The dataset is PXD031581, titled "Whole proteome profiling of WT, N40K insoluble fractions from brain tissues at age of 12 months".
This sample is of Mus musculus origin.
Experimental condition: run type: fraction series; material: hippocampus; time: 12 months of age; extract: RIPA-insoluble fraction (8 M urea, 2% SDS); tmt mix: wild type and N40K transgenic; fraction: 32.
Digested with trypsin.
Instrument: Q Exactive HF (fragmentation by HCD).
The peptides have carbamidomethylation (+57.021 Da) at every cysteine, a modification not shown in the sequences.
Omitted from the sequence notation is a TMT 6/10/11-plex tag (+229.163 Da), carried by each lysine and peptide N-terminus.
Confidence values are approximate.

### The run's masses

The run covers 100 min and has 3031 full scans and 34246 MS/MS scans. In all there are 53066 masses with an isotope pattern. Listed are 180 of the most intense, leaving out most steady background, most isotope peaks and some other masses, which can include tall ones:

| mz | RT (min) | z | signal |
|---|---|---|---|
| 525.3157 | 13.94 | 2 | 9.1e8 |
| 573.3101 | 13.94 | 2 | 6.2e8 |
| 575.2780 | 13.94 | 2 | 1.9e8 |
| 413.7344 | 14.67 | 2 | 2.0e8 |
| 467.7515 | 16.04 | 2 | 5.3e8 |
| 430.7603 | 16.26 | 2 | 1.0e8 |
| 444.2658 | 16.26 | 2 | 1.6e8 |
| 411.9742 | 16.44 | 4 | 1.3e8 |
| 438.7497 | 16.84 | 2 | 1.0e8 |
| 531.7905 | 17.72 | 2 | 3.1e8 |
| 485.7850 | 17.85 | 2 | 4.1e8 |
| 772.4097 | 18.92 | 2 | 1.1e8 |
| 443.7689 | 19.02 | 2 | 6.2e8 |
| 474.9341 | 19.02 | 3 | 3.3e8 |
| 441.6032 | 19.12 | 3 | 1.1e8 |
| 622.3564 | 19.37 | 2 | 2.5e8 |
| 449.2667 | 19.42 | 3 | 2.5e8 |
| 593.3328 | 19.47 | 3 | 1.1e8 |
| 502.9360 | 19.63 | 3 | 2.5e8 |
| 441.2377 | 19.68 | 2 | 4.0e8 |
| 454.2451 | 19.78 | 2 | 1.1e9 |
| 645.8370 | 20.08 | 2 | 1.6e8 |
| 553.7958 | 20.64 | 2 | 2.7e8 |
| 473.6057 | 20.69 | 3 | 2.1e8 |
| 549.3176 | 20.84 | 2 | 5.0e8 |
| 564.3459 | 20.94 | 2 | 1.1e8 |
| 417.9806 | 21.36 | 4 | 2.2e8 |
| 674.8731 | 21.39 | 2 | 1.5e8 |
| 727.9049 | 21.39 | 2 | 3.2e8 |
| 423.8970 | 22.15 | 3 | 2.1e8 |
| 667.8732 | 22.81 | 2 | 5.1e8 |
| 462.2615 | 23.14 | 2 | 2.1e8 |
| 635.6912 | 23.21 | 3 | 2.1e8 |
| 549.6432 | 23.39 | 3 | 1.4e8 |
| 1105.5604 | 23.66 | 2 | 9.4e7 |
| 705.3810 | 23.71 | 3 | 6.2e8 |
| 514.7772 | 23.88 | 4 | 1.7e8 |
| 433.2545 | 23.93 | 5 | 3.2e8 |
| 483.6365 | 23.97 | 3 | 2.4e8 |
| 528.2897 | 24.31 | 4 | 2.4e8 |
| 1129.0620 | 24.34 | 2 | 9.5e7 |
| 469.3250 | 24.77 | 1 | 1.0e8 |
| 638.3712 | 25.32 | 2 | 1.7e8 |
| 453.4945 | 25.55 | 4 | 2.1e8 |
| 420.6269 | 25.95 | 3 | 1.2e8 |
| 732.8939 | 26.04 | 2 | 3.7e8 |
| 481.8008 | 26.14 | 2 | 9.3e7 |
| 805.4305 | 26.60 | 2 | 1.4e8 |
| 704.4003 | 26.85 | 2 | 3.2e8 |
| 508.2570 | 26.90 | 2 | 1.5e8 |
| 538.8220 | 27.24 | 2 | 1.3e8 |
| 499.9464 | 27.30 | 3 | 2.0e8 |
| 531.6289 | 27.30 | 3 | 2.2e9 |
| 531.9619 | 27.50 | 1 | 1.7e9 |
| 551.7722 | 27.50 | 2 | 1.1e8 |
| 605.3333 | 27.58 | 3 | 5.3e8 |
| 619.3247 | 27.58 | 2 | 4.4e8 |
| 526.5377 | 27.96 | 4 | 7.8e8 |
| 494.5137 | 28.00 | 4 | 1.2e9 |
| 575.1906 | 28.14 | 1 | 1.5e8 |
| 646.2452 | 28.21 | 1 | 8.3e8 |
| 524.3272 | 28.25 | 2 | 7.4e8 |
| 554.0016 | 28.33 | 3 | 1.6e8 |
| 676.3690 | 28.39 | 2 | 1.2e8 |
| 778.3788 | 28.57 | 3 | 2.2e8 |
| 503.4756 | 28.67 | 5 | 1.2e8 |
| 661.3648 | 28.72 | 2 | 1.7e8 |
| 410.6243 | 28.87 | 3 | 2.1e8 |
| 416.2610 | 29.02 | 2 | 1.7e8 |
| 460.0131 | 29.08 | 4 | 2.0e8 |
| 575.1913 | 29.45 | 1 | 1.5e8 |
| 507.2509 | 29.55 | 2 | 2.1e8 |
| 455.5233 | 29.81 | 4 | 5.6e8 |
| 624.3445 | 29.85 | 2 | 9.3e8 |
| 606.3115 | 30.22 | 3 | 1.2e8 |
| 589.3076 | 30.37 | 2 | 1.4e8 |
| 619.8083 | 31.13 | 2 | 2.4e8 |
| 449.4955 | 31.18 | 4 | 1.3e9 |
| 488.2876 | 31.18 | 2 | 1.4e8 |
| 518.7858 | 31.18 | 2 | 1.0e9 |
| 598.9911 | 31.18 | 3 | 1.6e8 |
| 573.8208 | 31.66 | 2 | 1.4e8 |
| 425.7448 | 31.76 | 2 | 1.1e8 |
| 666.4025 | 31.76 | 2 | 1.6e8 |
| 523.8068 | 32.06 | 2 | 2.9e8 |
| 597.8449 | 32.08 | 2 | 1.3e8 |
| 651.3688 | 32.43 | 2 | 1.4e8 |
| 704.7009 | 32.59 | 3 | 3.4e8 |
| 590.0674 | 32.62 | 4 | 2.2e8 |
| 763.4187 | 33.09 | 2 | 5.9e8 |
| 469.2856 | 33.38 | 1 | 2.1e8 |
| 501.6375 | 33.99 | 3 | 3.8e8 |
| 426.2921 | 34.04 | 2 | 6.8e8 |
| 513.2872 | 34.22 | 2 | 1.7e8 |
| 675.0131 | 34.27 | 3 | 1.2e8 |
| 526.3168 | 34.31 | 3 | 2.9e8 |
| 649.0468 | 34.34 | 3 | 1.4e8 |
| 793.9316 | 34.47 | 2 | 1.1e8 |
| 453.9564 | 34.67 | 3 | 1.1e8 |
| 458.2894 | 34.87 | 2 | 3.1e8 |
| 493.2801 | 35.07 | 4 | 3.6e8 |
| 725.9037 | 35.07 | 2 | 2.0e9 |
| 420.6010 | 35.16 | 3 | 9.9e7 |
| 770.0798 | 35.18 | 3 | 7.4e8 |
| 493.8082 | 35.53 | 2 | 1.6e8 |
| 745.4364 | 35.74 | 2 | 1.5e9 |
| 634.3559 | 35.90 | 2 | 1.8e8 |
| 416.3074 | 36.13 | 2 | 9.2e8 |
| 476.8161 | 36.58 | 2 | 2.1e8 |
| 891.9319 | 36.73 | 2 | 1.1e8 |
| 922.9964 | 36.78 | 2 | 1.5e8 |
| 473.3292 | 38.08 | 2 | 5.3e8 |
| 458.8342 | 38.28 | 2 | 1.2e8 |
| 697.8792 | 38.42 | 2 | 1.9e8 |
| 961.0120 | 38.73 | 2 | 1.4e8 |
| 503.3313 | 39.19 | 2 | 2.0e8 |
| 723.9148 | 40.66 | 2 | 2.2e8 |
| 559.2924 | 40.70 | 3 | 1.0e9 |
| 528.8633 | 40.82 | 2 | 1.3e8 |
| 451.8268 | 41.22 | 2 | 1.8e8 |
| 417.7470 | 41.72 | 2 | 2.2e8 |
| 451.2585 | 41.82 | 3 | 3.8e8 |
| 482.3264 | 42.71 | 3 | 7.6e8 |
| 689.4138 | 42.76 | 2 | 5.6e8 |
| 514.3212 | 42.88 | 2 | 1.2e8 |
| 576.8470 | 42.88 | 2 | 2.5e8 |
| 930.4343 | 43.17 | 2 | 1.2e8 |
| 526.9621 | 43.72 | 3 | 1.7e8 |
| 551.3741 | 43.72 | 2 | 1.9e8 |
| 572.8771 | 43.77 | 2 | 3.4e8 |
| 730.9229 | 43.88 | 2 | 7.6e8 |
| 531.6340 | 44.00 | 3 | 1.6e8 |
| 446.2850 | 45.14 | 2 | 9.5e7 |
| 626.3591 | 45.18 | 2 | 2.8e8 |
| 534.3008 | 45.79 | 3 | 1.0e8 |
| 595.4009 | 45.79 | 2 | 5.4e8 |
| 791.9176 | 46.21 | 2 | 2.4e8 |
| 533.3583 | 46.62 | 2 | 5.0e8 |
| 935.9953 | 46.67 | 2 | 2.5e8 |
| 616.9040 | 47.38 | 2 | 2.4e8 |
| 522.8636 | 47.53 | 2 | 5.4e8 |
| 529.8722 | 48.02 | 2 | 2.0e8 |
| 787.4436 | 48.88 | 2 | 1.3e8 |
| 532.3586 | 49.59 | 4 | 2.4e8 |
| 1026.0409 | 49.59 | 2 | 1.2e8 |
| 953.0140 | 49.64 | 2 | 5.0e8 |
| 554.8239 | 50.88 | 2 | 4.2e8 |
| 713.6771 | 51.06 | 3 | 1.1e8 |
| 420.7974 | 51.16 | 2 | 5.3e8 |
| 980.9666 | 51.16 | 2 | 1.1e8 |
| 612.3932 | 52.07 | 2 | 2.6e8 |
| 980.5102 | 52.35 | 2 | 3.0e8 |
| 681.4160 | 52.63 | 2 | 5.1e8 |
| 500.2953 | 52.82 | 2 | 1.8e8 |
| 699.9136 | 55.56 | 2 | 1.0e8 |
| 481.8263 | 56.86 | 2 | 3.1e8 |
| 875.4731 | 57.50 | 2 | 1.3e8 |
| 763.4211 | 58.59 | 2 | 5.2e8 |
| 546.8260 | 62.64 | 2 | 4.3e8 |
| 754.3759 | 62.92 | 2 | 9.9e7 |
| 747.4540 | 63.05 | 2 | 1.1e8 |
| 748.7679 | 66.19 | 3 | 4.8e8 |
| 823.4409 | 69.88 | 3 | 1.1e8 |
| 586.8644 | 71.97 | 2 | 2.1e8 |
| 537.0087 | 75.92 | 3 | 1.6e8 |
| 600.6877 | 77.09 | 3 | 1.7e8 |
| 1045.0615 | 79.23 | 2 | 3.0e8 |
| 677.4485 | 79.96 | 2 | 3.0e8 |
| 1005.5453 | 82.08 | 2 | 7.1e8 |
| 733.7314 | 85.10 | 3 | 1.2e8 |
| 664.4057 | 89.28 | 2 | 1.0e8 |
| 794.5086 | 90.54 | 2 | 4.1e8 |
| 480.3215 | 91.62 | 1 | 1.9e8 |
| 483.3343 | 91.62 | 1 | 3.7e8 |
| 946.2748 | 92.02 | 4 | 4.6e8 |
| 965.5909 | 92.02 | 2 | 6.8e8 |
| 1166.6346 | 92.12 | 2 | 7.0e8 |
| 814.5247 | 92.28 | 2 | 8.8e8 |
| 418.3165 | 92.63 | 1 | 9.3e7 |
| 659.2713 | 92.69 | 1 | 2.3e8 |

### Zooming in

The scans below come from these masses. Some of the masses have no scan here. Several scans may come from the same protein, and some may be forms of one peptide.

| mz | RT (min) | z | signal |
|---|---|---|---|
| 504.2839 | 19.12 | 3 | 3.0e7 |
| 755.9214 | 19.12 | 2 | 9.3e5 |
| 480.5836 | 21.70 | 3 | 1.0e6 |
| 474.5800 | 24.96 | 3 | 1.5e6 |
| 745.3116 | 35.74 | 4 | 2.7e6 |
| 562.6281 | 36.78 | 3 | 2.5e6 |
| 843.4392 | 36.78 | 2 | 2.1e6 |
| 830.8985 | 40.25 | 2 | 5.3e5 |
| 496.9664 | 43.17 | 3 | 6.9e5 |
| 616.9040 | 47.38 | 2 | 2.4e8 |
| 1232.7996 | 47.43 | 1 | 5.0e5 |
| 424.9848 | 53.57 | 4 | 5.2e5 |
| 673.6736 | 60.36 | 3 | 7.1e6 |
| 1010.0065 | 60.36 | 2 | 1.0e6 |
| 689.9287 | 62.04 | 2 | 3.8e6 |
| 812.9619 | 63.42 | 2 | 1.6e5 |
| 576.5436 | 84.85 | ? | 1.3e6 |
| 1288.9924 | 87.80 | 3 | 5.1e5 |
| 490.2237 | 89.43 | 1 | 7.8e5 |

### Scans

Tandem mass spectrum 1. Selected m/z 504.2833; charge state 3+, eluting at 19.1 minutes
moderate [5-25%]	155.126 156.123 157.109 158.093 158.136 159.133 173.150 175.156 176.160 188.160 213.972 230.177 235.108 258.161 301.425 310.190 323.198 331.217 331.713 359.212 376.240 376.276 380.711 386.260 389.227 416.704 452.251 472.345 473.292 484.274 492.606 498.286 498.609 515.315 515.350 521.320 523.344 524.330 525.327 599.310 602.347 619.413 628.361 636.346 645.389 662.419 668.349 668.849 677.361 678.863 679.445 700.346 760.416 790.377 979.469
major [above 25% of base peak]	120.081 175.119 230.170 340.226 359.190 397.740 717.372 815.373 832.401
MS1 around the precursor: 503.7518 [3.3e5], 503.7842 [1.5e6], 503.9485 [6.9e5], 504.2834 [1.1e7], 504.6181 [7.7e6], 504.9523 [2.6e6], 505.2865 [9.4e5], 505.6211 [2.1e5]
Fragment annotation: imm. F at 120.081 | y(1)-H2O at 157.109 | y(1)-NH3 at 158.093 | y(1) at 175.119 | cleaved tag at 230.170 | b(2)++ at 258.161 | a(1) at 331.217 | y(3)-NH3++ at 331.713 | y(3)++ at 340.226 | b(4)++ at 359.190 | b(1) at 359.212 | y(4)-NH3++ at 389.227 | y(4)++ at 397.740 | b(5)++ at 416.704 | parent-H2O+++ at 498.286 | parent-NH3+++ at 498.609 | b(2) at 515.315 | y(2)-NH3 at 515.350 | b(3) at 602.347 | y(3)-NH3 at 662.419 | y(3) at 679.445 | b(4)-NH3 at 700.346 | b(4) at 717.372 | b(5)-NH3 at 815.373 | b(5) at 832.401 | b(6) at 979.469
Best hit: ERSDDFKR (0.99)
Protein: Glutamate receptor ionotropic, NMDA 2B (Grin2b, Q01097)

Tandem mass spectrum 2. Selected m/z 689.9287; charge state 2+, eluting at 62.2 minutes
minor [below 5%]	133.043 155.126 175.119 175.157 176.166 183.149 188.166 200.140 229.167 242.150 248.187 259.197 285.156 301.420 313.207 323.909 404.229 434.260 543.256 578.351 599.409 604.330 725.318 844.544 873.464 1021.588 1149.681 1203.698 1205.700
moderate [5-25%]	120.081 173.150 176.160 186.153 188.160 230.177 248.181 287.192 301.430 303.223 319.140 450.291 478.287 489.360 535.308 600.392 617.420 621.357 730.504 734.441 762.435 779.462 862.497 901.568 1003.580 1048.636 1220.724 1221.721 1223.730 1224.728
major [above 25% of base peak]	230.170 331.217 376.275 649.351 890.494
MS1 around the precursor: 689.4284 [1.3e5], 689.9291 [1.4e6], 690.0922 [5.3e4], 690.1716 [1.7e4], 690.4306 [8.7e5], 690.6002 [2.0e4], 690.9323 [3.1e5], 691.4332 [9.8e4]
Fragment annotation: imm. F at 120.081 | cleaved tag at 230.170 | LQ internal at 242.150 | GNL internal at 285.156 | a(1) at 303.223 | FGN internal at 319.140 | b(1) at 331.217 | y(1) at 376.275 | a(2) at 450.291 | b(2) at 478.287 | y(2) at 489.360 | b(3) at 535.308 | y(3)-H2O at 599.409 | y(3)-NH3 at 600.392 | y(3) at 617.420 | a(4) at 621.357 | b(4) at 649.351 | y(4) at 730.504 | a(5) at 734.441 | b(5) at 762.435 | y(5) at 844.544 | a(6) at 862.497 | b(6)-NH3 at 873.464 | b(6) at 890.494 | y(6) at 901.568 | b(7) at 1003.580 | y(7) at 1048.636
Best hit: TFGNLQLK (0.99)
Protein: Glutamate receptor ionotropic, NMDA 2B (Grin2b, Q01097)

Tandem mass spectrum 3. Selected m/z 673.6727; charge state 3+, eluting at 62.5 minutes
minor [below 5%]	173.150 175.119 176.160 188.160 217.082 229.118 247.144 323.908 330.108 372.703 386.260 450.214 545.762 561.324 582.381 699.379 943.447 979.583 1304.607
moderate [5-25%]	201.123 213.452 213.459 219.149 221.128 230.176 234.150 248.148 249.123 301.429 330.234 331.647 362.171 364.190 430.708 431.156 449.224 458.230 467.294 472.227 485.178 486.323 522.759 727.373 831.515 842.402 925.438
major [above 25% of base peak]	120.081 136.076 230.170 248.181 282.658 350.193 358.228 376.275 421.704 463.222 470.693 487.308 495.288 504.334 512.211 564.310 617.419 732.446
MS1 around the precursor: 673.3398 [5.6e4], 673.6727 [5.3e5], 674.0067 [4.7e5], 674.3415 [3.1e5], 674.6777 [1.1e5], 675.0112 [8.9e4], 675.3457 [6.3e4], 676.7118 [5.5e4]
Fragment annotation: imm. F at 120.081 | imm. Y at 136.076 | DL-CO internal at 201.123 | DT internal at 217.082 | FV-CO internal at 219.149 | TF-CO internal at 221.128 | DL internal at 229.118 | cleaved tag at 230.170 | FV internal at 247.144 | b(2)++ at 248.148 | TF internal at 249.123 | b(3)-H3PO4++ at 282.658 | a(1) at 330.234 | b(3)++ at 331.647 | b(1) at 358.228 | FVD internal at 362.171 | b(4)-H3PO4++ at 364.190 | y(1) at 376.275 | b(5)-H3PO4++ at 421.704 | DTFV internal at 463.222 | a(2) at 467.294 | b(5)++ at 470.693 | b(6)-H3PO4++ at 472.227 | y(2)-H2O at 486.323 | y(2)-NH3 at 487.308 | b(2) at 495.288 | y(2) at 504.334 | b(6)-H2O++ at 512.211 | b(7)-H3PO4++ at 545.762 | b(3)-H3PO4 at 564.310 | y(3) at 617.419 | b(4)-H3PO4 at 727.373 | y(4) at 732.446 | y(5) at 831.515 | b(5)-H3PO4 at 842.402 | b(6)-H3PO4 at 943.447 | b(9)-H3PO4 at 1304.607
Best hit: QHS[Phospho]YDTFVDLQK (0.99)
Protein: Glutamate receptor ionotropic, NMDA 2B (Grin2b, Q01097)

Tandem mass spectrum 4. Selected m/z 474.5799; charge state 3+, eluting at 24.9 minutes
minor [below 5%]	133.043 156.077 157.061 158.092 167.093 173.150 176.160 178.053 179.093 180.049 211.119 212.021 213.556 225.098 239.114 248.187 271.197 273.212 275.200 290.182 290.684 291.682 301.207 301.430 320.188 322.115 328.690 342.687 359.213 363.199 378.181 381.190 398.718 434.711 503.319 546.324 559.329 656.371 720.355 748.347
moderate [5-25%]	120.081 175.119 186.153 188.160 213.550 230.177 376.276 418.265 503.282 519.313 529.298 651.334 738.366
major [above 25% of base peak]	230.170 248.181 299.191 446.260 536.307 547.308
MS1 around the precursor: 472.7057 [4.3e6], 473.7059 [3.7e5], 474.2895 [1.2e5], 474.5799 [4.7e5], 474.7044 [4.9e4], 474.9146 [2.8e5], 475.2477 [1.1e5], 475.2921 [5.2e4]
Fragment annotation: imm. F at 120.081 | imm. C(cam) at 133.043 | TH-CO internal at 211.119 | HS internal at 225.098 | cleaved tag at 230.170 | TH internal at 239.114 | a(1) at 271.197 | b(1) at 299.191 | b(4)++ at 342.687 | y(1) at 376.276 | a(2) at 418.265 | b(6)-H2O++ at 434.711 | b(2) at 446.260 | a(3) at 519.313 | b(3)-H2O at 529.298 | y(2) at 536.307 | b(3) at 547.308 | y(3) at 651.334 | y(4)-H2O at 720.355 | y(4) at 738.366
Best hit: S[Dehydrated]FTHSDCK (0.90)
Protein: Glutamate receptor ionotropic, NMDA 2B (Grin2b, Q01097)

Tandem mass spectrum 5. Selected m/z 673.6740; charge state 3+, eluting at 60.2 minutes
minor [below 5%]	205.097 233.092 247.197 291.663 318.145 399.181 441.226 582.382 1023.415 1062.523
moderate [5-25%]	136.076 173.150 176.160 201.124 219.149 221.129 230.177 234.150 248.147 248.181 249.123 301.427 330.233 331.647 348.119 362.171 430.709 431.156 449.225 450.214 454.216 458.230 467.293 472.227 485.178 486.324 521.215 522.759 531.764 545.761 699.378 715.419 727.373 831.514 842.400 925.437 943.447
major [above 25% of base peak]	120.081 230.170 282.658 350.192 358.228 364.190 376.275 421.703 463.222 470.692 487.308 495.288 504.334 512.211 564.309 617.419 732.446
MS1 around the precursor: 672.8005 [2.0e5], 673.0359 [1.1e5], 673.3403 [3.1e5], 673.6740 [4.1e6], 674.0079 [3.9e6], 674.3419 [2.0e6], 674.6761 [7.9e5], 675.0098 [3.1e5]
The same precursor as scan 3, but 2 min earlier. The peaks in common include scan 3's b(2)++, b(3)++, b(5)++, y(1), y(2), y(3), y(4) and y(5).
Fragment annotation: imm. F at 120.081 | imm. Y at 136.076 | TF-CO internal at 221.129 | cleaved tag at 230.170 | b(2)++ at 248.147 | TF internal at 249.123 | b(3)-H3PO4++ at 282.658 | a(1) at 330.233 | b(3)++ at 331.647 | b(1) at 358.228 | FVD internal at 362.171 | b(4)-H3PO4++ at 364.190 | y(1) at 376.275 | b(5)-H3PO4++ at 421.703 | DTFV internal at 463.222 | a(2) at 467.293 | b(5)++ at 470.692 | b(6)-H3PO4++ at 472.227 | y(2)-H2O at 486.324 | y(2)-NH3 at 487.308 | b(2) at 495.288 | y(2) at 504.334 | b(6)-H2O++ at 512.211 | b(6)++ at 521.215 | b(7)-H3PO4++ at 545.761 | b(3)-H3PO4 at 564.309 | y(3) at 617.419 | y(4)-NH3 at 715.419 | b(4)-H3PO4 at 727.373 | y(4) at 732.446 | y(5) at 831.514 | b(5)-H3PO4 at 842.400 | b(6)-H3PO4 at 943.447 | b(6)-H2O at 1023.415
Best hit: QHS[Phospho]YDTFVDLQK (0.99)
Protein: Glutamate receptor ionotropic, NMDA 2B (Grin2b, Q01097)

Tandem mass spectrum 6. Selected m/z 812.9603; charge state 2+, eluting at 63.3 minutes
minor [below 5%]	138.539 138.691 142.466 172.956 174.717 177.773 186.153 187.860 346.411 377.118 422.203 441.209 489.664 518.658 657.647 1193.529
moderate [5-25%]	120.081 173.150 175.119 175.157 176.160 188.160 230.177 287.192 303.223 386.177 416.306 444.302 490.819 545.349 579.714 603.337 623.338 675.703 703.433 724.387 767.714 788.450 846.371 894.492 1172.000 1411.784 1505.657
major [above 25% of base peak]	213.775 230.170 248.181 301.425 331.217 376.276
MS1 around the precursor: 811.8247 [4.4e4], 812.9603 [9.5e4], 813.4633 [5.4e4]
Fragment annotation: cleaved tag at 230.170 | a(1) at 303.223 | b(1) at 331.217 | y(1) at 376.276 | a(2) at 416.306 | b(2) at 444.302 | b(3) at 545.349 | y(3) at 623.338 | y(4) at 724.387 | b(5) at 788.450 | y(6) at 894.492
Best hit: TITWGITSCK (0.99)
Protein: Transformation/transcription domain-associated protein (Trrap, A0A1D5RLL4)

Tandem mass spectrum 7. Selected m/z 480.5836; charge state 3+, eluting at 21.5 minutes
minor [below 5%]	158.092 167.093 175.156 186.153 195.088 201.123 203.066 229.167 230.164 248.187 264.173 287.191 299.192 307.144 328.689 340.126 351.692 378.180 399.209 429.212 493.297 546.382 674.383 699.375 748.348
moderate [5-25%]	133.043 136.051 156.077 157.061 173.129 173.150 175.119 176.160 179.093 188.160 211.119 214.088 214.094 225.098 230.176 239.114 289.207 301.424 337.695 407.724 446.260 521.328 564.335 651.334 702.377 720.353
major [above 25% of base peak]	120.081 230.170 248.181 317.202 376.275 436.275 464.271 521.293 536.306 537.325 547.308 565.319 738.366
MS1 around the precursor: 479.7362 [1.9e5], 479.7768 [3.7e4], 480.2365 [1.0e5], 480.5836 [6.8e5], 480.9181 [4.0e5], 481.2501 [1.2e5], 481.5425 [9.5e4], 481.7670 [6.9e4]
Relative to scan 4, the neutral mass is about 18.01 Da heavier. Shared peaks include that scan's y(1), y(2), y(3) and y(4). Moved by the same mass, divided by the ion's charge: that scan's b(1) to 317.202, b(2) to 464.271, b(3) to 565.319, b(4)++ to 351.692.
Fragment annotation: imm. F at 120.081 | imm. C(cam) at 133.043 | SD internal at 203.066 | TH-CO internal at 211.119 | HS internal at 225.098 | cleaved tag at 230.170 | TH internal at 239.114 | a(1) at 289.207 | b(1) at 317.202 | HSD internal at 340.126 | b(4)++ at 351.692 | y(1) at 376.275 | y(5)-H2O++ at 429.212 | a(2) at 436.275 | b(2)-H2O at 446.260 | b(2) at 464.271 | y(2) at 536.306 | a(3) at 537.325 | b(3)-H2O at 547.308 | b(3) at 565.319 | y(3) at 651.334 | a(4) at 674.383 | b(4) at 702.377 | y(4)-H2O at 720.353 | y(4) at 738.366
Best hit: SFTHSDCK (0.99)
Protein: Glutamate receptor ionotropic, NMDA 2B (Grin2b, Q01097)

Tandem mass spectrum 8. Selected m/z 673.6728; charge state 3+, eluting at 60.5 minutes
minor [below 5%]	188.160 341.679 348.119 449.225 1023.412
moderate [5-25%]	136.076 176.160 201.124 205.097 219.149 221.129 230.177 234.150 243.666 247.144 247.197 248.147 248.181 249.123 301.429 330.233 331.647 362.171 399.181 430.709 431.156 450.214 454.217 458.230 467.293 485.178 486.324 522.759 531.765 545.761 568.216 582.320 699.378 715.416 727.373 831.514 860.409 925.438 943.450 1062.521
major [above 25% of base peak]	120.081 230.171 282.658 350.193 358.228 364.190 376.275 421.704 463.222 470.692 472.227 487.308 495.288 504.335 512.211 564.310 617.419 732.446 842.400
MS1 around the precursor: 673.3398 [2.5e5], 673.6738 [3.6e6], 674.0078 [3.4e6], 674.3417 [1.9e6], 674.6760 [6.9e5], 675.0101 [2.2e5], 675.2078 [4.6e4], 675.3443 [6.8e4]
The same precursor as scan 3, but 2 min earlier. Recurring here: scan 3's b(2)++, b(3)++, b(5)++, y(1), y(2), y(3), y(4) and y(5).
Fragment annotation: imm. F at 120.081 | imm. Y at 136.076 | FV-CO internal at 219.149 | TF-CO internal at 221.129 | cleaved tag at 230.171 | FV internal at 247.144 | b(2)++ at 248.147 | TF internal at 249.123 | b(3)-H3PO4++ at 282.658 | a(1) at 330.233 | b(3)++ at 331.647 | b(1) at 358.228 | FVD internal at 362.171 | b(4)-H3PO4++ at 364.190 | y(1) at 376.275 | b(5)-H3PO4++ at 421.704 | DTFV internal at 463.222 | a(2) at 467.293 | b(5)++ at 470.692 | b(6)-H3PO4++ at 472.227 | y(2)-H2O at 486.324 | y(2)-NH3 at 487.308 | b(2) at 495.288 | y(2) at 504.335 | b(6)-H2O++ at 512.211 | b(7)-H3PO4++ at 545.761 | b(3)-H3PO4 at 564.310 | y(3) at 617.419 | y(4)-NH3 at 715.416 | b(4)-H3PO4 at 727.373 | y(4) at 732.446 | y(5) at 831.514 | b(5)-H3PO4 at 842.400 | b(6)-H3PO4 at 943.450 | b(6)-H2O at 1023.412
Best hit: QHS[Phospho]YDTFVDLQK (0.99)
Protein: Glutamate receptor ionotropic, NMDA 2B (Grin2b, Q01097)

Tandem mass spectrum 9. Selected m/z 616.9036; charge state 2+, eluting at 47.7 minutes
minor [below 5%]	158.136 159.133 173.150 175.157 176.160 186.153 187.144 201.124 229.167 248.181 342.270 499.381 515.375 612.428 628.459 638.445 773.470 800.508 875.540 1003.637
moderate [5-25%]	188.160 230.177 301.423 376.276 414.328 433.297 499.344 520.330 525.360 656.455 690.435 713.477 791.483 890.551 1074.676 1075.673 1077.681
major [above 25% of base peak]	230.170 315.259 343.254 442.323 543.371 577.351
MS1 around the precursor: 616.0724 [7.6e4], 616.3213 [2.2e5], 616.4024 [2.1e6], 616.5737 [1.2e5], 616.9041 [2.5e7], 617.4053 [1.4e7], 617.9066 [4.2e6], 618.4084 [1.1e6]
Fragment annotation: VT internal at 201.124 | cleaved tag at 230.170 | a(1) at 315.259 | b(1) at 343.254 | y(1) at 376.276 | a(2) at 414.328 | y(2) at 433.297 | b(2) at 442.323 | a(3) at 515.375 | y(3) at 520.330 | b(3)-H2O at 525.360 | b(3) at 543.371 | y(4) at 577.351 | a(4) at 628.459 | b(4)-H2O at 638.445 | b(4) at 656.455 | y(5) at 690.435 | b(5) at 713.477 | y(6)-H2O at 773.470 | y(6) at 791.483 | b(6) at 800.508 | y(7) at 890.551
Best hit: LVTIGSGK (0.99)
Protein: Glutamate receptor ionotropic, NMDA 2B (Grin2b, Q01097) (or a close relative)

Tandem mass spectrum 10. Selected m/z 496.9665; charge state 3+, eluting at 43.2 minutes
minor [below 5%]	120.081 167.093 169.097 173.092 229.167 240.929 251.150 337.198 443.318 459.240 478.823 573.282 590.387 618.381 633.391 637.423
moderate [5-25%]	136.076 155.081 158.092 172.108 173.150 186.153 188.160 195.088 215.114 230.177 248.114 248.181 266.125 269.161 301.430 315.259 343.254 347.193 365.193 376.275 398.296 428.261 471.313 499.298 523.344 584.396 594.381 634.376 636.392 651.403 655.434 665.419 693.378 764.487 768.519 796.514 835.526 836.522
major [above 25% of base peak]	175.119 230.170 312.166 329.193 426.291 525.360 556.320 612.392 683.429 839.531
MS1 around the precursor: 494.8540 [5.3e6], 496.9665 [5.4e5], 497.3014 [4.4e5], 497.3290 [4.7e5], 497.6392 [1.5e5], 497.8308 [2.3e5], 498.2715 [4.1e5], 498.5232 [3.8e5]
Fragment annotation: PG internal at 155.081 | y(1)-NH3 at 158.092 | HG-CO internal at 167.093 | y(1) at 175.119 | HG internal at 195.088 | y(2)-NH3 at 215.114 | cleaved tag at 230.170 | LH internal at 251.150 | HGA internal at 266.125 | y(3)-NH3 at 312.166 | y(3) at 329.193 | y(7)++ at 347.193 | HGAV internal at 365.193 | a(2) at 398.296 | b(2) at 426.291 | y(4) at 428.261 | y(5) at 499.298 | b(3) at 525.360 | y(6) at 556.320 | a(4) at 584.396 | b(4)-H2O at 594.381 | b(4) at 612.392 | a(5) at 655.434 | b(5)-H2O at 665.419 | b(5) at 683.429 | y(7) at 693.378 | a(6) at 768.519 | b(6) at 796.514
Best hit: PVVSALHGAVPGR (0.99)
Protein: Glutamate receptor ionotropic, NMDA 2B (Grin2b, Q01097)

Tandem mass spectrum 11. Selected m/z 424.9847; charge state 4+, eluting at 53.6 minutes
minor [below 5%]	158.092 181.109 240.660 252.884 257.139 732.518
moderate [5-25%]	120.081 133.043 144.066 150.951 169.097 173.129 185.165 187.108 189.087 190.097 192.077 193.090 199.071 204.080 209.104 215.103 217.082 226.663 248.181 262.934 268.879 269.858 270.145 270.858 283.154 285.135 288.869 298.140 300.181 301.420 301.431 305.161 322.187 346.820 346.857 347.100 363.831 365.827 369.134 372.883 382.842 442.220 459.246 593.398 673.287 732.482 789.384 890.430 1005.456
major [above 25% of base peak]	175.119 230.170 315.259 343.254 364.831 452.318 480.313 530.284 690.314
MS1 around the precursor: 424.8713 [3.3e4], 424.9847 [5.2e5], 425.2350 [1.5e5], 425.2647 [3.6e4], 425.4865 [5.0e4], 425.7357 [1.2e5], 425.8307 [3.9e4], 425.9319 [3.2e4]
Fragment annotation: imm. F at 120.081 | imm. C(cam) at 133.043 | y(1)-NH3 at 158.092 | y(1) at 175.119 | AH-CO internal at 181.109 | VD-CO internal at 187.108 | DT-CO internal at 189.087 | DT-H2O internal at 199.071 | AH internal at 209.104 | VD internal at 215.103 | DT internal at 217.082 | cleaved tag at 230.170 | b(2)++ at 240.660 | HF-CO internal at 257.139 | HF internal at 285.135 | y(2)-NH3 at 305.161 | a(1) at 315.259 | y(2) at 322.187 | b(1) at 343.254 | CAH internal at 369.134 | y(3)-NH3 at 442.220 | a(2) at 452.318 | y(3) at 459.246 | b(2) at 480.313 | y(4) at 530.284 | b(3) at 593.398 | y(5)-NH3 at 673.287 | y(5) at 690.314 | y(6) at 789.384 | y(7) at 890.430 | y(8) at 1005.456
Best hit: LHIVDTVCAHFR (0.99)
Protein: Chloride intracellular channel protein 3 (Clic3, Q9D7P7)

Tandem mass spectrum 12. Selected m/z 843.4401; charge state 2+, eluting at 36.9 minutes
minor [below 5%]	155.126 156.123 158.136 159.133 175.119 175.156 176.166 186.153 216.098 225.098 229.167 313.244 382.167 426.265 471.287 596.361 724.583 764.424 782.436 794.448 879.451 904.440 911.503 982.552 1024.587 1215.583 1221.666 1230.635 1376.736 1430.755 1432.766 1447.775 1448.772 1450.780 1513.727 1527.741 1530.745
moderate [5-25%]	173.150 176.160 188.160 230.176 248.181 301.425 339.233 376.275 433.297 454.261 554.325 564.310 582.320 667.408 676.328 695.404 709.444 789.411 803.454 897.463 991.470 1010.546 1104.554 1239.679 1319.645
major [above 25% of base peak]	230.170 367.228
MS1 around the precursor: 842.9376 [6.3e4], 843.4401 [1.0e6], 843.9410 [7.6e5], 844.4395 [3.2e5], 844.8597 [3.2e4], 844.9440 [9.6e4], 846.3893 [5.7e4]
Fragment annotation: SQ internal at 216.098 | cleaved tag at 230.170 | a(1) at 339.233 | b(1) at 367.228 | y(1) at 376.275 | a(2) at 426.265 | y(2) at 433.297 | b(2) at 454.261 | a(3) at 554.325 | b(3)-H2O at 564.310 | b(3) at 582.320 | a(4) at 667.408 | y(3) at 676.328 | b(4) at 695.404 | b(5)-H2O at 764.424 | b(5) at 782.436 | y(4) at 789.411 | parent-H3PO4++ at 794.448 | b(6)-H2O at 879.451 | b(6) at 897.463 | y(5) at 904.440 | a(7) at 982.552 | y(6) at 991.470 | b(7) at 1010.546 | y(7) at 1104.554 | y(8)-NH3 at 1215.583 | y(9) at 1319.645
Best hit: HSQLSDLY[Phospho]GK (0.99)
Protein: Glutamate receptor ionotropic, NMDA 2B (Grin2b, Q01097)

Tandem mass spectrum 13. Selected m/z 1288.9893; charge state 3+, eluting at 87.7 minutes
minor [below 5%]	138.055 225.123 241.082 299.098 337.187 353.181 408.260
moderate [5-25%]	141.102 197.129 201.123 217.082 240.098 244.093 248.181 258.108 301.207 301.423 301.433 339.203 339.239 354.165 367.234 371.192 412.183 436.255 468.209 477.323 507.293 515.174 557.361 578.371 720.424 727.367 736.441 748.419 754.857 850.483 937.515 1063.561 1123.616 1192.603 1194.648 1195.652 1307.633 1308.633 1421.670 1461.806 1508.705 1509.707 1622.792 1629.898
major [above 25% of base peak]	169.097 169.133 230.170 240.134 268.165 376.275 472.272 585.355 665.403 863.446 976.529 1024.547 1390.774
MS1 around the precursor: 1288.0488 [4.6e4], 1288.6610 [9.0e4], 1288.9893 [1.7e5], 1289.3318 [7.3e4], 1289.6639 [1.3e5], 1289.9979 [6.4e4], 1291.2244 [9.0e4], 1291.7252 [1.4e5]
Fragment annotation: PA-CO internal at 141.102 | PA internal at 169.097 | PV-CO internal at 169.133 | PV internal at 197.129 | IS internal at 201.123 | SE internal at 217.082 | cleaved tag at 230.170 | QE-H2O internal at 240.098 | PAA internal at 240.134 | DQ internal at 244.093 | QE internal at 258.108 | APV internal at 268.165 | b(1) at 301.207 | PAAP internal at 337.187 | AAPV internal at 339.203 | LQE-H2O internal at 353.181 | PVAV internal at 367.234 | LQE internal at 371.192 | y(1) at 376.275 | DQPA internal at 412.183 | PAAPV internal at 436.255 | b(3) at 472.272 | y(2) at 477.323 | PAAPVA internal at 507.293 | a(4) at 557.361 | y(3) at 578.371 | b(4) at 585.355 | y(4) at 665.403 | a(5) at 720.424 | y(5) at 736.441 | b(5) at 748.419 | y(6) at 850.483 | b(6) at 863.446 | y(7) at 937.515 | b(7) at 976.529 | y(8) at 1024.547 | b(8) at 1063.561 | y(9) at 1123.616 | b(9) at 1192.603 | y(10) at 1194.648 | y(10) isotope at 1195.652 | b(10) at 1307.633 | b(10) isotope at 1308.633 | y(12) at 1390.774 | b(11) at 1421.670 | y(13) at 1461.806 | b(12) at 1508.705 | b(12) isotope at 1509.707 | y(15) at 1629.898
Best hit: AGNLYDISEDNSLQELDQPAAPVAVSSNASTTK with an M+1 precursor (0.75); alternatively AGNLYDISEDNSLQ[Deamidated]ELDQPAAPVAVSSNASTTK (0.10); alternatively AGNLYDISEDNSLQELDQ[Deamidated]PAAPVAVSSNASTTK (0.10)
Either deamidation, or the instrument picked a heavier isotope.
Protein: Glutamate receptor ionotropic, NMDA 2B (Grin2b, Q01097)

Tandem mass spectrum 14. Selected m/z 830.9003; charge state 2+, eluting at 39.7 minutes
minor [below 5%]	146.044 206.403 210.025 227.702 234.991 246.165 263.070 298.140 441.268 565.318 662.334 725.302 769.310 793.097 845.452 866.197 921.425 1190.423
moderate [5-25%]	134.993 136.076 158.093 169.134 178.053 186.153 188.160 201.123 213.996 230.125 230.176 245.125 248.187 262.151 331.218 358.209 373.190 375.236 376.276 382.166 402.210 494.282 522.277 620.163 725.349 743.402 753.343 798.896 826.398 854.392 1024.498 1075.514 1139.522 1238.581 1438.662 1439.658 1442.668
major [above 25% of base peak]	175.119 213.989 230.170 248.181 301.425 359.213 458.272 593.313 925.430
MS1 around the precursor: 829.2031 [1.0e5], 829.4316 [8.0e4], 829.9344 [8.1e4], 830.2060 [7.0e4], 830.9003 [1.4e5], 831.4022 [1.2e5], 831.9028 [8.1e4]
Fragment annotation: imm. Y at 136.076 | y(1)-NH3 at 158.093 | y(1) at 175.119 | cleaved tag at 230.170 | y(2)-NH3 at 245.125 | y(2) at 262.151 | a(1) at 331.218 | y(3)-NH3 at 358.209 | b(1) at 359.213 | y(3) at 375.236 | y(4)-CH4SO at 458.272 | a(2) at 494.282 | b(2) at 522.277 | a(3) at 565.318 | b(3) at 593.313 | a(4) at 725.349 | y(7)-CH4SO at 743.402 | b(4) at 753.343 | parent-CH4SO++ at 798.896 | a(5) at 826.398 | b(5) at 854.392 | b(6) at 925.430 | b(7) at 1024.498 | y(10)-CH4SO at 1075.514 | b(8) at 1139.522 | y(11)-CH4SO at 1238.581
Best hit: EYACTAVDM[Oxidation]ISR (0.99)
Protein: Glycerol-3-phosphate dehydrogenase, mitochondrial (Gpd2, Q64521)

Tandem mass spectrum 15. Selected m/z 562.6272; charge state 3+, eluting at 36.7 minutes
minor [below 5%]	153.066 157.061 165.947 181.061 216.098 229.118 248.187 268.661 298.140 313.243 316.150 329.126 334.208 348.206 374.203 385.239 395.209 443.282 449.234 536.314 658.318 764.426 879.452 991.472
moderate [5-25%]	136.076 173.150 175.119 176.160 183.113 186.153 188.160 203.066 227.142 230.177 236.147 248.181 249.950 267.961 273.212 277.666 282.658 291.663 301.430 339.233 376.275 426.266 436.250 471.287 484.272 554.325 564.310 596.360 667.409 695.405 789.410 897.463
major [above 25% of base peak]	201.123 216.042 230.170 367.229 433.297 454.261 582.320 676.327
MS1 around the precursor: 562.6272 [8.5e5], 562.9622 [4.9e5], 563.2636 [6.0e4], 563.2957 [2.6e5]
The same neutral mass as scan 12, in a different charge state and at about the same time. Shared peaks include scan 12's b(3), b(4), b(6), y(1), y(2), y(3), y(4) and y(6).
Fragment annotation: imm. Y at 136.076 | LS-H2O internal at 183.113 | LS internal at 201.123 | SD internal at 203.066 | imm. Y(ph) at 216.042 | SQ internal at 216.098 | DL internal at 229.118 | cleaved tag at 230.170 | b(3)-H2O++ at 282.658 | b(3)++ at 291.663 | LSD-H2O internal at 298.140 | LSD internal at 316.150 | a(1) at 339.233 | b(4)++ at 348.206 | b(1) at 367.229 | y(1) at 376.275 | y(4)++ at 395.209 | a(2) at 426.266 | y(2) at 433.297 | b(2)-H2O at 436.250 | b(6)++ at 449.234 | b(2) at 454.261 | a(3) at 554.325 | b(3)-H2O at 564.310 | b(3) at 582.320 | y(3)-H2O at 658.318 | a(4) at 667.409 | y(3) at 676.327 | b(4) at 695.405 | b(5)-H2O at 764.426 | y(4) at 789.410 | b(6)-H2O at 879.452 | b(6) at 897.463 | y(6) at 991.472
Best hit: HSQLSDLY[Phospho]GK (0.99)
Protein: Glutamate receptor ionotropic, NMDA 2B (Grin2b, Q01097)

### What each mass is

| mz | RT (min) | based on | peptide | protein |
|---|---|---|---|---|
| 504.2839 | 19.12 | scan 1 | ERSDDFKR | Grin2b |
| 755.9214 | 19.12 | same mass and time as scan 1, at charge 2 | ERSDDFKR | Grin2b |
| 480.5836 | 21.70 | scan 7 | SFTHSDCK | Grin2b |
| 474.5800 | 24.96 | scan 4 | S[Dehydrated]FTHSDCK | Grin2b |
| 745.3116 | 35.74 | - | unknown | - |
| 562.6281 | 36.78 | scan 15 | HSQLSDLY[Phospho]GK | Grin2b |
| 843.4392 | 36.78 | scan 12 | HSQLSDLY[Phospho]GK | Grin2b |
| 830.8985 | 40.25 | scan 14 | EYACTAVDM[Oxidation]ISR | Gpd2 |
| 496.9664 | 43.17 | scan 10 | PVVSALHGAVPGR | Grin2b |
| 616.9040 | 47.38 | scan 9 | LVTIGSGK | Grin2b (or a close relative) |
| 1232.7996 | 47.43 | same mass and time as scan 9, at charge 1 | LVTIGSGK | Grin2b (or a close relative) |
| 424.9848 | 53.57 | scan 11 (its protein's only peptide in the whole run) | LHIVDTVCAHFR | Clic3 (rests on one peptide) |
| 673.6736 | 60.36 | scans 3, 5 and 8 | QHS[Phospho]YDTFVDLQK | Grin2b |
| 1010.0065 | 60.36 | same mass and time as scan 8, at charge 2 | QHS[Phospho]YDTFVDLQK | Grin2b |
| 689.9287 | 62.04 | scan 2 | TFGNLQLK | Grin2b |
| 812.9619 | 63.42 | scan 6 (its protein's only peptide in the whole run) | TITWGITSCK | Trrap (rests on one peptide) |
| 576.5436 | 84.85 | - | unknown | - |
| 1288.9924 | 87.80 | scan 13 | AGNLYDISEDNSLQELDQPAAPVAVSSNASTTK with an M+1 precursor (uncertain) | Grin2b |
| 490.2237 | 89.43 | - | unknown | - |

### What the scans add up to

- Scans 1, 2, 3, 4, 5, 7, 8, 9, 10, 12, 13 and 15: 8 peptides of Glutamate receptor ionotropic, NMDA 2B (Grin2b, Q01097). These scans cover residues 748-755, 940-947, 969-976, 1032-1041, 1157-1164, 1248-1280, 1301-1312 and 1427-1439 of its 1482 residues. 1 of the peptides could also come from a close relative.